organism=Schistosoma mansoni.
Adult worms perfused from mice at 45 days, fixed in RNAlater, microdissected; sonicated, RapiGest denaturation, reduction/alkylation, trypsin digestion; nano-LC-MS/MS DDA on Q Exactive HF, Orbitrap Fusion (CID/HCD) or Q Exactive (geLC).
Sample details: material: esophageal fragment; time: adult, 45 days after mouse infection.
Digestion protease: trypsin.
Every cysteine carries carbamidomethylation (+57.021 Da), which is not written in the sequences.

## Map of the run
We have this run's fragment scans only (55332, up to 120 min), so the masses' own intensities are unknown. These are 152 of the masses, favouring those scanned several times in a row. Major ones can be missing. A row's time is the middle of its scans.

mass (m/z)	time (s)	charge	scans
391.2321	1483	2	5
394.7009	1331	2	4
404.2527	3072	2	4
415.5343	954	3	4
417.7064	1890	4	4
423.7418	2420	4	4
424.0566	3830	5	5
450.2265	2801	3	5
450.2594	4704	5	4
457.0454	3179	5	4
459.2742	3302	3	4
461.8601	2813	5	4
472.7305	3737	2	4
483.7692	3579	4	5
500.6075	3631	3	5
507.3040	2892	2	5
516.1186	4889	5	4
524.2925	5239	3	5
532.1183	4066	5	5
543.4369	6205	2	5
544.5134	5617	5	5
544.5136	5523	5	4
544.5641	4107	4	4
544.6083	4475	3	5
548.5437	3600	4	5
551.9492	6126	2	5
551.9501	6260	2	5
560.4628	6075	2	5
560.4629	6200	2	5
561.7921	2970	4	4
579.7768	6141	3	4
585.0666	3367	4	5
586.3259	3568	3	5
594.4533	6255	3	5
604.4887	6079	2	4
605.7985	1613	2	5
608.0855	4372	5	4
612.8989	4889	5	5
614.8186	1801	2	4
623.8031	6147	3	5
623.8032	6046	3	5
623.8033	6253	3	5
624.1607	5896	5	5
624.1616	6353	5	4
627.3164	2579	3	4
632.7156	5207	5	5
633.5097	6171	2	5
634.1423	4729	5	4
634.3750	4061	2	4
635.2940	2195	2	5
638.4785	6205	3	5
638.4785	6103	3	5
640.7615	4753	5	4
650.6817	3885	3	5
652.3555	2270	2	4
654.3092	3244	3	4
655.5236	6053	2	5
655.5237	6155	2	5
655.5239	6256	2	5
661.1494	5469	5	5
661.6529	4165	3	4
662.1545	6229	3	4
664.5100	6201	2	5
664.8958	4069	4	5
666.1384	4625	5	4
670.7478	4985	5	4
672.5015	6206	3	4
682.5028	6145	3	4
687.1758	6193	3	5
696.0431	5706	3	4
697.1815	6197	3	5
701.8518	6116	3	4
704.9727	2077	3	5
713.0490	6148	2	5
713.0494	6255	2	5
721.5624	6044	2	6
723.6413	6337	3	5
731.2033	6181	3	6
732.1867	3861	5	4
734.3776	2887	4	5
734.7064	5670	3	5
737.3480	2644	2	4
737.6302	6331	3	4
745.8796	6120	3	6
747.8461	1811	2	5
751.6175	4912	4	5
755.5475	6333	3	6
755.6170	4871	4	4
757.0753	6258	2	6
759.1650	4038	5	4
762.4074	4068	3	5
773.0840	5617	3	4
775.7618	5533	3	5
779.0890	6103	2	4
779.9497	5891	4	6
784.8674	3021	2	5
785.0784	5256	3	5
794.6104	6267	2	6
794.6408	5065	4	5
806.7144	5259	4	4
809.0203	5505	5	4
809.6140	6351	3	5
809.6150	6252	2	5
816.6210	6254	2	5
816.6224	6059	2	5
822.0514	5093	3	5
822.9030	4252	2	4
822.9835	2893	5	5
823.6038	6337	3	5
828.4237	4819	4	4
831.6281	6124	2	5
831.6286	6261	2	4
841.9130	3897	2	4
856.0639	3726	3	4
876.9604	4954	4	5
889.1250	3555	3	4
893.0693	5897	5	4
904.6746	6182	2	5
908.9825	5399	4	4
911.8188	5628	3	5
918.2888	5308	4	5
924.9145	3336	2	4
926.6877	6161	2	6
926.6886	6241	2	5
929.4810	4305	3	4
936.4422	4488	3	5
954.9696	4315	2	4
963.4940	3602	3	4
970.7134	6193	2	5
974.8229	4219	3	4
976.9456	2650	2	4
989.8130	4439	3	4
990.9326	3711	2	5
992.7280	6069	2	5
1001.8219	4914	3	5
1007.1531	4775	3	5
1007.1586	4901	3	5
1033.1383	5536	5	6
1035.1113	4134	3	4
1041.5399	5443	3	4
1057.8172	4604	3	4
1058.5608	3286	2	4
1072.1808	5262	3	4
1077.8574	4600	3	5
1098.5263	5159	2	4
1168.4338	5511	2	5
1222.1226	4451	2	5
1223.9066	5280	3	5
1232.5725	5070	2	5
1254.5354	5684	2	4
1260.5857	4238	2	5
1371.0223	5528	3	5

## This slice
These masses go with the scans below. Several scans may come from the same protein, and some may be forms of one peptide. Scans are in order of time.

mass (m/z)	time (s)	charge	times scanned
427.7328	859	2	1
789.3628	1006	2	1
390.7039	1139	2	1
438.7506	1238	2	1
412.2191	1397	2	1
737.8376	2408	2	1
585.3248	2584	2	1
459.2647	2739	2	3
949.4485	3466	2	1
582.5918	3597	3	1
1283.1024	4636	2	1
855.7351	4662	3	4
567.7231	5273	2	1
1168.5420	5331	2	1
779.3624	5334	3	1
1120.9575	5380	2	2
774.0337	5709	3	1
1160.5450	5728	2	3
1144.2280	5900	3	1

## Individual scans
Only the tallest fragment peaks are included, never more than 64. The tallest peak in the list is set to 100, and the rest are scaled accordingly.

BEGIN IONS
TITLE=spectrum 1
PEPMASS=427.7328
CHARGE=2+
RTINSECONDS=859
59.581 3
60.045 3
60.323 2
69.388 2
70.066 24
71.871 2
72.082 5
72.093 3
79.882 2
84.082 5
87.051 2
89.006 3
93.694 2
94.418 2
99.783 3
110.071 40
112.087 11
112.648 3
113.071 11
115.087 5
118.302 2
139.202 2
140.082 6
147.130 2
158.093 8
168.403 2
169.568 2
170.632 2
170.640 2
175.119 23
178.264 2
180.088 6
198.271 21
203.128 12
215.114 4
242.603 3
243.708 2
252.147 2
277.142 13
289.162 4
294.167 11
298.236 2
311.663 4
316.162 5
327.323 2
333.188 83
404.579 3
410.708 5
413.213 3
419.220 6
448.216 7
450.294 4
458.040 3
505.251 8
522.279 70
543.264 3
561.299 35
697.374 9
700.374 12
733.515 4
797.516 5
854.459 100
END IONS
Peak assignments:
* 175.119 = y1
* 333.188 = y3
* 448.216 = y4
* 561.299 = y5
* 294.167 = b2
* 522.279 = b4
* 158.093 = y1-NH3
* 215.114 = y2-NH3
* 316.162 = y3-NH3
* 700.374 = y6-NH3
* 277.142 = b2-NH3
* 505.251 = b4-NH3
* 419.220 = parent-NH3^2+
* 854.459 = parent
* 110.071 = immonium H
* 112.087 = immonium R-NH3
Plausible peptides:
* HRLDTGR [0.99]
Protein: Family C2 unassigned peptidase (C02 family) (A0A3Q0KJ03)

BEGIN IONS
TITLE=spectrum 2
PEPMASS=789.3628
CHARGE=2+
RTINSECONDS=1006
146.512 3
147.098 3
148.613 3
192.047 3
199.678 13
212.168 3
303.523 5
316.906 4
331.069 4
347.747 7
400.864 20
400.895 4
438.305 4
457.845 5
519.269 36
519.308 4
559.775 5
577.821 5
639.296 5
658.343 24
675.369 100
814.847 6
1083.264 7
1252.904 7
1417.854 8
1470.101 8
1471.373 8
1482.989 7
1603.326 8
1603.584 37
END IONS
Peak assignments: none made
Plausible peptides: none found

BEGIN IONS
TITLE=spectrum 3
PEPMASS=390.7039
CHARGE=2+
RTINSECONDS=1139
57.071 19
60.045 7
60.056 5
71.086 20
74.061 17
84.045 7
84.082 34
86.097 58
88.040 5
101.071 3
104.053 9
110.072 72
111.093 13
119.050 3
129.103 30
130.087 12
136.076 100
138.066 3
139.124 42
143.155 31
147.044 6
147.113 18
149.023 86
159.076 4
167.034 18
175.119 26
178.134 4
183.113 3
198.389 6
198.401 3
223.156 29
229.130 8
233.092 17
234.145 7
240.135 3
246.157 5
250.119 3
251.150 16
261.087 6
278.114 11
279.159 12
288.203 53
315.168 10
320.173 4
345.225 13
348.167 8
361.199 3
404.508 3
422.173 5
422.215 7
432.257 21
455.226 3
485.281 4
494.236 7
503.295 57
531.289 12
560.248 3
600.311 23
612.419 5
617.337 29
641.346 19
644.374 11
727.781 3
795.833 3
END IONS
Peak assignments:
* 175.119 = y1
* 246.157 = y2
* 345.225 = y3
* 432.257 = y4
* 503.295 = y5
* 617.337 = y6
* 278.114 = b2
* 229.130 = y2-NH3
* 485.281 = y5-H2O
* 600.311 = y6-NH3
* 261.087 = b2-NH3
* 250.119 = a2
* 60.045 = immonium S
* 136.076 = immonium Y
Plausible peptides:
* YNASVAR [0.99]
Protein: Family C2 unassigned peptidase (C02 family) (A0A3Q0KJ03)

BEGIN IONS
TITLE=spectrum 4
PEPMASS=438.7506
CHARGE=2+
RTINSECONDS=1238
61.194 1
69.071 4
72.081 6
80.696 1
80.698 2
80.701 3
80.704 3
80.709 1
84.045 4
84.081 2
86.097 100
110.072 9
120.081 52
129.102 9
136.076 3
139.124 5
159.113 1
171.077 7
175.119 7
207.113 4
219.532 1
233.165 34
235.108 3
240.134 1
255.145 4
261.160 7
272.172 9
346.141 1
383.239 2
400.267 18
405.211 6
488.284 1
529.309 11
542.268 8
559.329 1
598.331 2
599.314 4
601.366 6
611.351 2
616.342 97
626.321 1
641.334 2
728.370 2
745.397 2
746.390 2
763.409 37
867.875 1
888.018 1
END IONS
Peak assignments:
* 175.119 = y1
* 272.172 = y2
* 400.267 = y3
* 529.309 = y4
* 616.342 = y5
* 763.409 = y6
* 261.160 = b2
* 255.145 = y2-NH3
* 383.239 = y3-NH3
* 598.331 = y5-H2O
* 599.314 = y5-NH3
* 745.397 = y6-H2O
* 746.390 = y6-NH3
* 233.165 = a2
* 207.113 = int(FS-CO)
* 235.108 = int(FS)
* 84.045 = immonium E-H2O
* 84.081 = immonium K-NH3
* 86.097 = immonium L/I
* 120.081 = immonium F
Plausible peptides:
* IFSEKPR [0.99]
Protein: Family C2 unassigned peptidase (C02 family) (A0A3Q0KJ03)

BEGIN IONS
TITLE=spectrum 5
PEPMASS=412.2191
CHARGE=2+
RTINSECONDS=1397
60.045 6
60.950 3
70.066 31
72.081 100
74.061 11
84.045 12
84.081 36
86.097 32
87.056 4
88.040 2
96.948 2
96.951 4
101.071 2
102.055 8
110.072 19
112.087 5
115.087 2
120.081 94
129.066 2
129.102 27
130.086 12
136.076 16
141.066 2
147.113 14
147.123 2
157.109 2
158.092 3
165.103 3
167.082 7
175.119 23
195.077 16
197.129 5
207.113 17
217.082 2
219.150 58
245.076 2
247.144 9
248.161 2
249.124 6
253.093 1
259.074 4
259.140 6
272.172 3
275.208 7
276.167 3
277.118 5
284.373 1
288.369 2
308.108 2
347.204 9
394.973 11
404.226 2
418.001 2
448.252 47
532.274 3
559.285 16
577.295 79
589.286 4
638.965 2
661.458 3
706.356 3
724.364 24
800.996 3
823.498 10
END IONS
Peak assignments:
* 175.119 = y1
* 276.167 = y2
* 347.204 = y3
* 448.252 = y4
* 577.295 = y5
* 724.364 = y6
* 247.144 = b2
* 157.109 = y1-H2O
* 158.092 = y1-NH3
* 259.140 = y2-NH3
* 559.285 = y5-H2O
* 706.356 = y6-H2O
* 219.150 = a2
* 249.124 = int(FE-CO)
* 277.118 = int(FE)
* 72.081 = immonium V
* 74.061 = immonium T
* 84.045 = immonium E-H2O
* 102.055 = immonium E
* 112.087 = immonium R-NH3
* 120.081 = immonium F
Plausible peptides:
* VFETATR [0.99]
Protein: Rho2 GTPase (Rho2, Q8I8A1)

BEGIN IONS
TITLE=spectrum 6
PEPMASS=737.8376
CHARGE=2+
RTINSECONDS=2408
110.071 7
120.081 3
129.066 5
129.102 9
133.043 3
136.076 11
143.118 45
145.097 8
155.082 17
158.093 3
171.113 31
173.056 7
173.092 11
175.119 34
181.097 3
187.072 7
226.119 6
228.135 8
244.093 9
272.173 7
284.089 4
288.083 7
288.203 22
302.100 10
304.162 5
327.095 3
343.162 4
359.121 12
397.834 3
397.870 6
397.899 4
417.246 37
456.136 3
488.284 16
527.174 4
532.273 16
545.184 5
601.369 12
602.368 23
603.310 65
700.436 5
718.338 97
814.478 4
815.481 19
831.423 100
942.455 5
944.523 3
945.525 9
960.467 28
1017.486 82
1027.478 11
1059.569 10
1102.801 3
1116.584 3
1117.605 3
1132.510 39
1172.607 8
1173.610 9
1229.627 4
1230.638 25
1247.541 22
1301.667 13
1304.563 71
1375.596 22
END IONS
Peak assignments:
* 175.119 = y1
* 288.203 = y2
* 417.246 = y3
* 532.273 = y4
* 603.310 = y5
* 718.338 = y6
* 831.423 = y7
* 960.467 = y8
* 1017.486 = y9
* 1132.510 = y10
* 1247.541 = y11
* 1304.563 = y12
* 1375.596 = y13
* 171.113 = b2
* 228.135 = b3
* 343.162 = b4
* 158.093 = y1-NH3
* 942.455 = y8-H2O
* 143.118 = a2
* 129.066 = int(AG)
* 173.056 = int(GD)
* 187.072 = int(GE)
* 244.093 = int(AGD)
* 284.089 = int(DGE-H2O)
* 288.083 = int(GDD)
* 302.100 = int(DGE)
* 359.121 = int(AGDD)
Plausible peptides:
* VAGDDGEIDADELR [0.99]
Protein: Family C2 unassigned peptidase (C02 family) (A0A3Q0KJ03)
Probably co-isolated: ATAGGGNENVLALER (2+), giving b2 173.092, y2 304.162, y4 488.284, y5 601.369, y6 700.436, y7 814.478

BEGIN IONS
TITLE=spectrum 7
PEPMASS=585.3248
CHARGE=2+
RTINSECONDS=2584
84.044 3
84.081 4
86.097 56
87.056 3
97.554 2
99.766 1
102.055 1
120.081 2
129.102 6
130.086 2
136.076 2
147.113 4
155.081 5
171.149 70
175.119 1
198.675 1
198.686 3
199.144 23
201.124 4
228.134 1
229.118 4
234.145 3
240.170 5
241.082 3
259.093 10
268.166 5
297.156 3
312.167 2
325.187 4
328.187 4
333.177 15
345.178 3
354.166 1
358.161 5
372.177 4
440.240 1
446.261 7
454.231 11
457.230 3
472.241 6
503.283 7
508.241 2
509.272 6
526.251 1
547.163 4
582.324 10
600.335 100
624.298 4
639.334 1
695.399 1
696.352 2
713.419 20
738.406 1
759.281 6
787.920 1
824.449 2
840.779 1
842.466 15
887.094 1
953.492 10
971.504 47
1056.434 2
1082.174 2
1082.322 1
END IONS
Peak assignments:
* 147.113 = y1
* 333.177 = y3
* 446.261 = y4
* 503.283 = y5
* 600.335 = y6
* 713.419 = y7
* 842.466 = y8
* 971.504 = y9
* 199.144 = b2
* 328.187 = b3
* 457.230 = b4
* 129.102 = y1-H2O
* 130.086 = y1-NH3
* 582.324 = y6-H2O
* 824.449 = y8-H2O
* 953.492 = y9-H2O
* 171.149 = a2
* 155.081 = int(PG)
* 201.124 = int(VE-CO)
* 228.134 = int(GIG)
* 229.118 = int(VE)
* 241.082 = int(EE-H2O)
* 259.093 = int(EE)
* 268.166 = int(LPG)
* 325.187 = int(PGIG)
* 354.166 = int(EEL-H2O)
* 358.161 = int(VEE)
* 372.177 = int(EEL)
* 454.231 = int(PGIGE)
* 84.044 = immonium E-H2O
* 84.081 = immonium K-NH3
* 86.097 = immonium L/I
* 102.055 = immonium E
Plausible peptides:
* VVEELPGIGEK [0.99]
Protein: Barrier-to-autointegration factor-like protein (G4V9G9)

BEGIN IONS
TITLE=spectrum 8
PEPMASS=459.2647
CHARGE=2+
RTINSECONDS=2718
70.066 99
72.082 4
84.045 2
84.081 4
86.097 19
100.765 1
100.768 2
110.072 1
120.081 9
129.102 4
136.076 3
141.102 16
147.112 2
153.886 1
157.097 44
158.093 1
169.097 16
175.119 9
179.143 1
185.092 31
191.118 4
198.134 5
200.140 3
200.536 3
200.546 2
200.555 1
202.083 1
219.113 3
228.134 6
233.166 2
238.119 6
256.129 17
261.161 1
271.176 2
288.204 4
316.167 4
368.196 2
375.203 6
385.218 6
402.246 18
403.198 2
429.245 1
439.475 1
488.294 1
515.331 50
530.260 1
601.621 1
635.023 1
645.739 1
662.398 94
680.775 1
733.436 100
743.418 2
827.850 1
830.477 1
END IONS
Peak assignments:
* 175.119 = y1
* 288.204 = y2
* 402.246 = y3
* 515.331 = y4
* 662.398 = y5
* 733.436 = y6
* 185.092 = b2
* 256.129 = b3
* 403.198 = b4
* 158.093 = y1-NH3
* 271.176 = y2-NH3
* 385.218 = y3-NH3
* 238.119 = b3-H2O
* 157.097 = a2
* 228.134 = a3
* 375.203 = a4
* 141.102 = int(PA-CO)
* 169.097 = int(PA)
* 191.118 = int(AF-CO)
* 219.113 = int(AF)
* 233.166 = int(FI-CO)
* 261.161 = int(FI)
* 316.167 = int(PAF)
* 70.066 = immonium P
* 86.097 = immonium L/I
* 120.081 = immonium F
Plausible peptides:
* SPAFINLR [0.99]
Protein: Family C2 unassigned peptidase (C02 family) (A0A3Q0KJ03)

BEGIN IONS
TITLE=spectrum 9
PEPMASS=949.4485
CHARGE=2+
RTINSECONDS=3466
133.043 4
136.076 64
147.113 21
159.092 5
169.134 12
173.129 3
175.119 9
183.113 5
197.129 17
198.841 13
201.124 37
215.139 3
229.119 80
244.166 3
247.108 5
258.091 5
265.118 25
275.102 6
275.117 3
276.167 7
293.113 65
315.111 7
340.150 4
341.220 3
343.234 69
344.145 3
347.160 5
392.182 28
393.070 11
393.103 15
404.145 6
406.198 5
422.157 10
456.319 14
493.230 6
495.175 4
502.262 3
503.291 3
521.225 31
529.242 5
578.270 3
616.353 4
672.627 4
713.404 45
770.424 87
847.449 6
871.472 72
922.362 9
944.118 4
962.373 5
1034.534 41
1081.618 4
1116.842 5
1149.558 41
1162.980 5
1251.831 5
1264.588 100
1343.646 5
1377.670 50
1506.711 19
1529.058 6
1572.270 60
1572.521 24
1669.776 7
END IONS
Peak assignments:
* 147.113 = y1
* 343.234 = y3
* 456.319 = y4
* 616.353 = y5
* 713.404 = y6
* 770.424 = y7
* 871.472 = y8
* 1034.534 = y9
* 1149.558 = y10
* 1264.588 = y11
* 1377.670 = y12
* 1506.711 = y13
* 1669.776 = y14
* 229.119 = b2
* 392.182 = b3
* 521.225 = b4
* 201.124 = a2
* 493.230 = a4
* 169.134 = int(PV-CO)
* 197.129 = int(PV)
* 247.108 = int(YT-H2O)
* 258.091 = int(PC)
* 265.118 = int(YT)
* 275.102 = int(EY-H2O)
* 293.113 = int(EY)
* 315.111 = int(GPC)
* 344.145 = int(IDD)
* 404.145 = int(EYE-H2O)
* 406.198 = int(YEI)
* 422.157 = int(EYE)
* 495.175 = int(DDYT)
* 133.043 = immonium C(cam)
* 136.076 = immonium Y
Plausible peptides:
* VEYEIDDYTGPCLPVK [0.99]
Protein: Putative replication protein A (G4VRN3)

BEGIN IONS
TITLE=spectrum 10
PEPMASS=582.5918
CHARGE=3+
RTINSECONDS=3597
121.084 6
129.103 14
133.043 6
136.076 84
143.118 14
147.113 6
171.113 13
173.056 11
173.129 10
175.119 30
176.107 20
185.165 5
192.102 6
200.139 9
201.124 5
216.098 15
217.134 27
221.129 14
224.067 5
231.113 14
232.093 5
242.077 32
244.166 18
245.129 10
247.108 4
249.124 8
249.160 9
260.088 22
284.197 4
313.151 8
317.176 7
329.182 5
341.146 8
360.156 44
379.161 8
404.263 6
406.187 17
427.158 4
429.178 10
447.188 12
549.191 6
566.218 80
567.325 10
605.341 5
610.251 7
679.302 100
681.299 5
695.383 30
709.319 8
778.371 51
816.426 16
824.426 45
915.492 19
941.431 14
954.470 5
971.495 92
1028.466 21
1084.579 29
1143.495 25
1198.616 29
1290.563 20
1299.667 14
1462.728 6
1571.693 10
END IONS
Peak assignments:
* 175.119 = y1
* 406.187 = y3
* 566.218 = y4
* 679.302 = y5
* 778.371 = y6
* 941.431 = y7
* 1028.466 = y8
* 1143.495 = y9
* 1290.563 = y10
* 173.056 = b2
* 260.088 = b3
* 549.191 = y4-NH3
* 242.077 = b3-H2O
* 341.146 = b4-H2O
* 232.093 = a3
* 217.134 = int(PF-CO)
* 245.129 = int(PF)
* 360.156 = int(PFD)
* 447.188 = int(PFDS)
* 610.251 = int(PFDSY)
* 709.319 = int(PFDSYV)
* 133.043 = immonium C(cam)
* 136.076 = immonium Y
Plausible peptides:
* DGSVPFDSYVICCAR [0.99]
Protein: Family C2 unassigned peptidase (C02 family) (A0A3Q0KJ03)

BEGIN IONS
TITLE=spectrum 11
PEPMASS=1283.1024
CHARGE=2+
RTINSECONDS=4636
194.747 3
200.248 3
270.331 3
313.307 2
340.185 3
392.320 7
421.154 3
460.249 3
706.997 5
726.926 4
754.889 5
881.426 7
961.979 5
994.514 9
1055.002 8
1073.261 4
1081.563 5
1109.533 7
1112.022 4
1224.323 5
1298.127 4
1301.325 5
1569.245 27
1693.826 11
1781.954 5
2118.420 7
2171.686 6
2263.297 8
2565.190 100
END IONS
Peak assignments:
* 881.426 = y7
* 994.514 = y8
* 1109.533 = y9
* 1693.826 = y14
* 1112.022 = y19^2+
* 2565.190 = parent
Plausible peptides:
* VAGDDGEIDADELRDILNCAFTR [0.60]
Protein: Family C2 unassigned peptidase (C02 family) (A0A3Q0KJ03), if the peptide is right

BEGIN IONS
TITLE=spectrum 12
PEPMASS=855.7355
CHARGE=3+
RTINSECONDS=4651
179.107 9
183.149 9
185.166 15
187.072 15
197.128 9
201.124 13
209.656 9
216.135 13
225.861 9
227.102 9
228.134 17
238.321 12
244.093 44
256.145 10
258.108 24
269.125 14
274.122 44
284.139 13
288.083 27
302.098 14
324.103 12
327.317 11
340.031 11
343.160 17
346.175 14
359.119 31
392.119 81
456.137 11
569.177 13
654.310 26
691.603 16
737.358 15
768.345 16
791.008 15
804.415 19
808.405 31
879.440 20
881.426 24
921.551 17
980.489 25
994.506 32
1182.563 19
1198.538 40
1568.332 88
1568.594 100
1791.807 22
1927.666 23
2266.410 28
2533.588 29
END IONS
Peak assignments:
* 768.345 = y6
* 881.426 = y7
* 994.506 = y8
* 228.134 = b3
* 343.160 = b4
Plausible peptides:
* VAGDDGEIDADELRDILNCAFTR [0.90]
Protein: Family C2 unassigned peptidase (C02 family) (A0A3Q0KJ03)

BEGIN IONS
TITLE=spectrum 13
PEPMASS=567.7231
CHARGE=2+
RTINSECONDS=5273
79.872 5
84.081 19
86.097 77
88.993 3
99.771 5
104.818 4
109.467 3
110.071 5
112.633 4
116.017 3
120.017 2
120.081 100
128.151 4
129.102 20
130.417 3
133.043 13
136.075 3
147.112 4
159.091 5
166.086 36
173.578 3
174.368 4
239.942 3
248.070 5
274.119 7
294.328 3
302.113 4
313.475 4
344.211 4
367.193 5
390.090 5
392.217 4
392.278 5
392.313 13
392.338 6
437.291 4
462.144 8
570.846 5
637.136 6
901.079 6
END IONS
Peak assignments: none made
Plausible peptides: not identified

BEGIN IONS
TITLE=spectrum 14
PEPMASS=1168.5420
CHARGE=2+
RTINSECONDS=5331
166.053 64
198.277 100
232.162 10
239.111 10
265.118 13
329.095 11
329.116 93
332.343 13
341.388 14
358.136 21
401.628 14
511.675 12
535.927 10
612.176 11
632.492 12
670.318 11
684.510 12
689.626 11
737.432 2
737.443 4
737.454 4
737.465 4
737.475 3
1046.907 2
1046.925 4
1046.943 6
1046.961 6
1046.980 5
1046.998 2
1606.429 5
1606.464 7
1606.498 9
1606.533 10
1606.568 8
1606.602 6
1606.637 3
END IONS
Peak assignments:
* 166.053 = y1
* 329.116 = y2
* 358.136 = b3
* 670.318 = b6
* 265.118 = y2-CH4SO
Plausible peptides:
* NDQLQALFTESEFVNSALYM(ox) [0.60]
Protein: Family C2 unassigned peptidase (C02 family) (A0A3Q0KJ03), if the peptide is right

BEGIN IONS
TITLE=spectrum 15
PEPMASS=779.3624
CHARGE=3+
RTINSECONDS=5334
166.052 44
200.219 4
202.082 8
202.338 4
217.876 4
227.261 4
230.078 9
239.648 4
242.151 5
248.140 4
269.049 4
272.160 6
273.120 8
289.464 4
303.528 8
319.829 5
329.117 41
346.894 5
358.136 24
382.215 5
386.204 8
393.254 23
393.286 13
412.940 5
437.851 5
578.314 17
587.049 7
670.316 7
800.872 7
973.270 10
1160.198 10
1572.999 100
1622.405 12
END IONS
Peak assignments:
* 166.052 = y1
* 329.117 = y2
* 230.078 = b2
* 358.136 = b3
* 670.316 = b6
* 202.082 = a2
* 272.160 = int(SAL)
* 273.120 = int(NSA)
* 386.204 = int(NSAL)
Plausible peptides:
* NDQLQALFTESEFVNSALYM(ox) [0.90]
Protein: Family C2 unassigned peptidase (C02 family) (A0A3Q0KJ03)

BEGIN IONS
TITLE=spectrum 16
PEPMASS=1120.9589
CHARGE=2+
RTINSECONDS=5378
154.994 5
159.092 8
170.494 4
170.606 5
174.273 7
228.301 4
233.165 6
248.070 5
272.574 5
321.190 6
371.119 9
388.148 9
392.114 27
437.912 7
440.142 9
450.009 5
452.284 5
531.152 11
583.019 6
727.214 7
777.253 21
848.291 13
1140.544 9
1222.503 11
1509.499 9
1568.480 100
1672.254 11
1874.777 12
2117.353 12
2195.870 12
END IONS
Peak assignments:
* 371.119 = b4
* 531.152 = b5
* 1222.503 = b11
* 777.253 = b7-H2O
* 848.291 = b8-H2O
* 159.092 = immonium W
Plausible peptides:
* (pyro)-QSGDCYTALKDWCSCFIF [0.60]
Protein: Barrier-to-autointegration factor-like protein (G4V9G9), if the peptide is right

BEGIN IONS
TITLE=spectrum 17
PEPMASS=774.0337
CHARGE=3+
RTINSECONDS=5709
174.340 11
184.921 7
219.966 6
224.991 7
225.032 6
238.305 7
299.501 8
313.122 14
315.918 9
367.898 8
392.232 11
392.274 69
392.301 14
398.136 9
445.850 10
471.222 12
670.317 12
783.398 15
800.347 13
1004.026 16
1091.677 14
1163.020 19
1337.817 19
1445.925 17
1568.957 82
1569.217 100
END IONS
Peak assignments:
* 313.122 = y2
* 471.222 = b4
* 670.317 = b6
* 783.398 = b7
Plausible peptides:
* NDQLQALFTESEFVNSALYM [0.60]
Protein: Family C2 unassigned peptidase (C02 family) (A0A3Q0KJ03), if the peptide is right

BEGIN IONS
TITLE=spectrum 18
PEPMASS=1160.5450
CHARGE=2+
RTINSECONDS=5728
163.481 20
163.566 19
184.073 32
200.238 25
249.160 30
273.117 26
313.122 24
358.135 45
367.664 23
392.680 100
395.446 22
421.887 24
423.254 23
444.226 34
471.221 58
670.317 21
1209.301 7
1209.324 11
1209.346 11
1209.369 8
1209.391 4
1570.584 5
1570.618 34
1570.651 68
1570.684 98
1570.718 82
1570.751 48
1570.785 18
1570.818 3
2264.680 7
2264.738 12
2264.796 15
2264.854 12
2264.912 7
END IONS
Compared with scan 15, this peptide measures about 15.99 Da lighter. Shared peaks include that scan's b3 and b6. Shifted by that mass: scan 15's y2 to 313.122.
Peak assignments:
* 313.122 = y2
* 358.135 = b3
* 471.221 = b4
* 670.317 = b6
Plausible peptides:
* NDQLQALFTESEFVNSALYM [0.60]
Protein: Family C2 unassigned peptidase (C02 family) (A0A3Q0KJ03), if the peptide is right

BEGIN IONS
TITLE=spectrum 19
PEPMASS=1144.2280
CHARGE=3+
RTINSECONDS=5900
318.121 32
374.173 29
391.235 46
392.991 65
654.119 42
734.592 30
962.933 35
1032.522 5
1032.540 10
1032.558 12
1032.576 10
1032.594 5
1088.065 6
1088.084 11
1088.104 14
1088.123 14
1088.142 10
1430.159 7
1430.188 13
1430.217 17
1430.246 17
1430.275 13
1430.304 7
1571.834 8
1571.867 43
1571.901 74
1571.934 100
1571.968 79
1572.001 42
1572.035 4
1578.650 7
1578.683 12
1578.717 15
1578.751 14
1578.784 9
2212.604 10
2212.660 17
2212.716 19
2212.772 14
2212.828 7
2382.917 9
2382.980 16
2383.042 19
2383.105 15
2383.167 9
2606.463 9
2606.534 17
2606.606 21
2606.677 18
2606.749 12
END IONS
Peak assignments: none made
Plausible peptides: no peptide assigned

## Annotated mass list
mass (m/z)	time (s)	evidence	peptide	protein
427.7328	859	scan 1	HRLDTGR	Family C2 unassigned peptidase (C02 family) (A0A3Q0KJ03)
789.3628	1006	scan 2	unlabelled	-
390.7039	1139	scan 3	YNASVAR	Family C2 unassigned peptidase (C02 family) (A0A3Q0KJ03)
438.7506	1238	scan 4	IFSEKPR	Family C2 unassigned peptidase (C02 family) (A0A3Q0KJ03)
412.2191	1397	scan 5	VFETATR	Rho2
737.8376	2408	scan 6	VAGDDGEIDADELR	Family C2 unassigned peptidase (C02 family) (A0A3Q0KJ03)
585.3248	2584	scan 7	VVEELPGIGEK	Barrier-to-autointegration factor-like protein (G4V9G9)
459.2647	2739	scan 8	SPAFINLR	Family C2 unassigned peptidase (C02 family) (A0A3Q0KJ03)
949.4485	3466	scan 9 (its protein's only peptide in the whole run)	VEYEIDDYTGPCLPVK	Putative replication protein A (G4VRN3) (rests on one peptide)
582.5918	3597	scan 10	DGSVPFDSYVICCAR	Family C2 unassigned peptidase (C02 family) (A0A3Q0KJ03)
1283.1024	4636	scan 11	VAGDDGEIDADELRDILNCAFTR (uncertain)	Family C2 unassigned peptidase (C02 family) (A0A3Q0KJ03), if the peptide is right
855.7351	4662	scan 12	VAGDDGEIDADELRDILNCAFTR	Family C2 unassigned peptidase (C02 family) (A0A3Q0KJ03)
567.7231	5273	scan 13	unlabelled	-
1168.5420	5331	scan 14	NDQLQALFTESEFVNSALYM(ox) (uncertain)	Family C2 unassigned peptidase (C02 family) (A0A3Q0KJ03), if the peptide is right
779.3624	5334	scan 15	NDQLQALFTESEFVNSALYM(ox)	Family C2 unassigned peptidase (C02 family) (A0A3Q0KJ03)
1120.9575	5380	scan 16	(pyro)-QSGDCYTALKDWCSCFIF (uncertain)	Barrier-to-autointegration factor-like protein (G4V9G9), if the peptide is right
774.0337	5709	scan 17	NDQLQALFTESEFVNSALYM (uncertain)	Family C2 unassigned peptidase (C02 family) (A0A3Q0KJ03), if the peptide is right
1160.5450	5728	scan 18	NDQLQALFTESEFVNSALYM (uncertain)	Family C2 unassigned peptidase (C02 family) (A0A3Q0KJ03), if the peptide is right
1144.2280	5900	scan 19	unlabelled	-

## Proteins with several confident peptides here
- Scans 1, 3, 4, 6, 8, 10, 12 and 15: 8 peptides of Family C2 unassigned peptidase (C02 family) (A0A3Q0KJ03). These scans cover residues 527-541, 547-553, 573-579, 621-643, 732-746 and 760-779 of its 779 residues. Scans 11, 14, 17 and 18 may belong here too.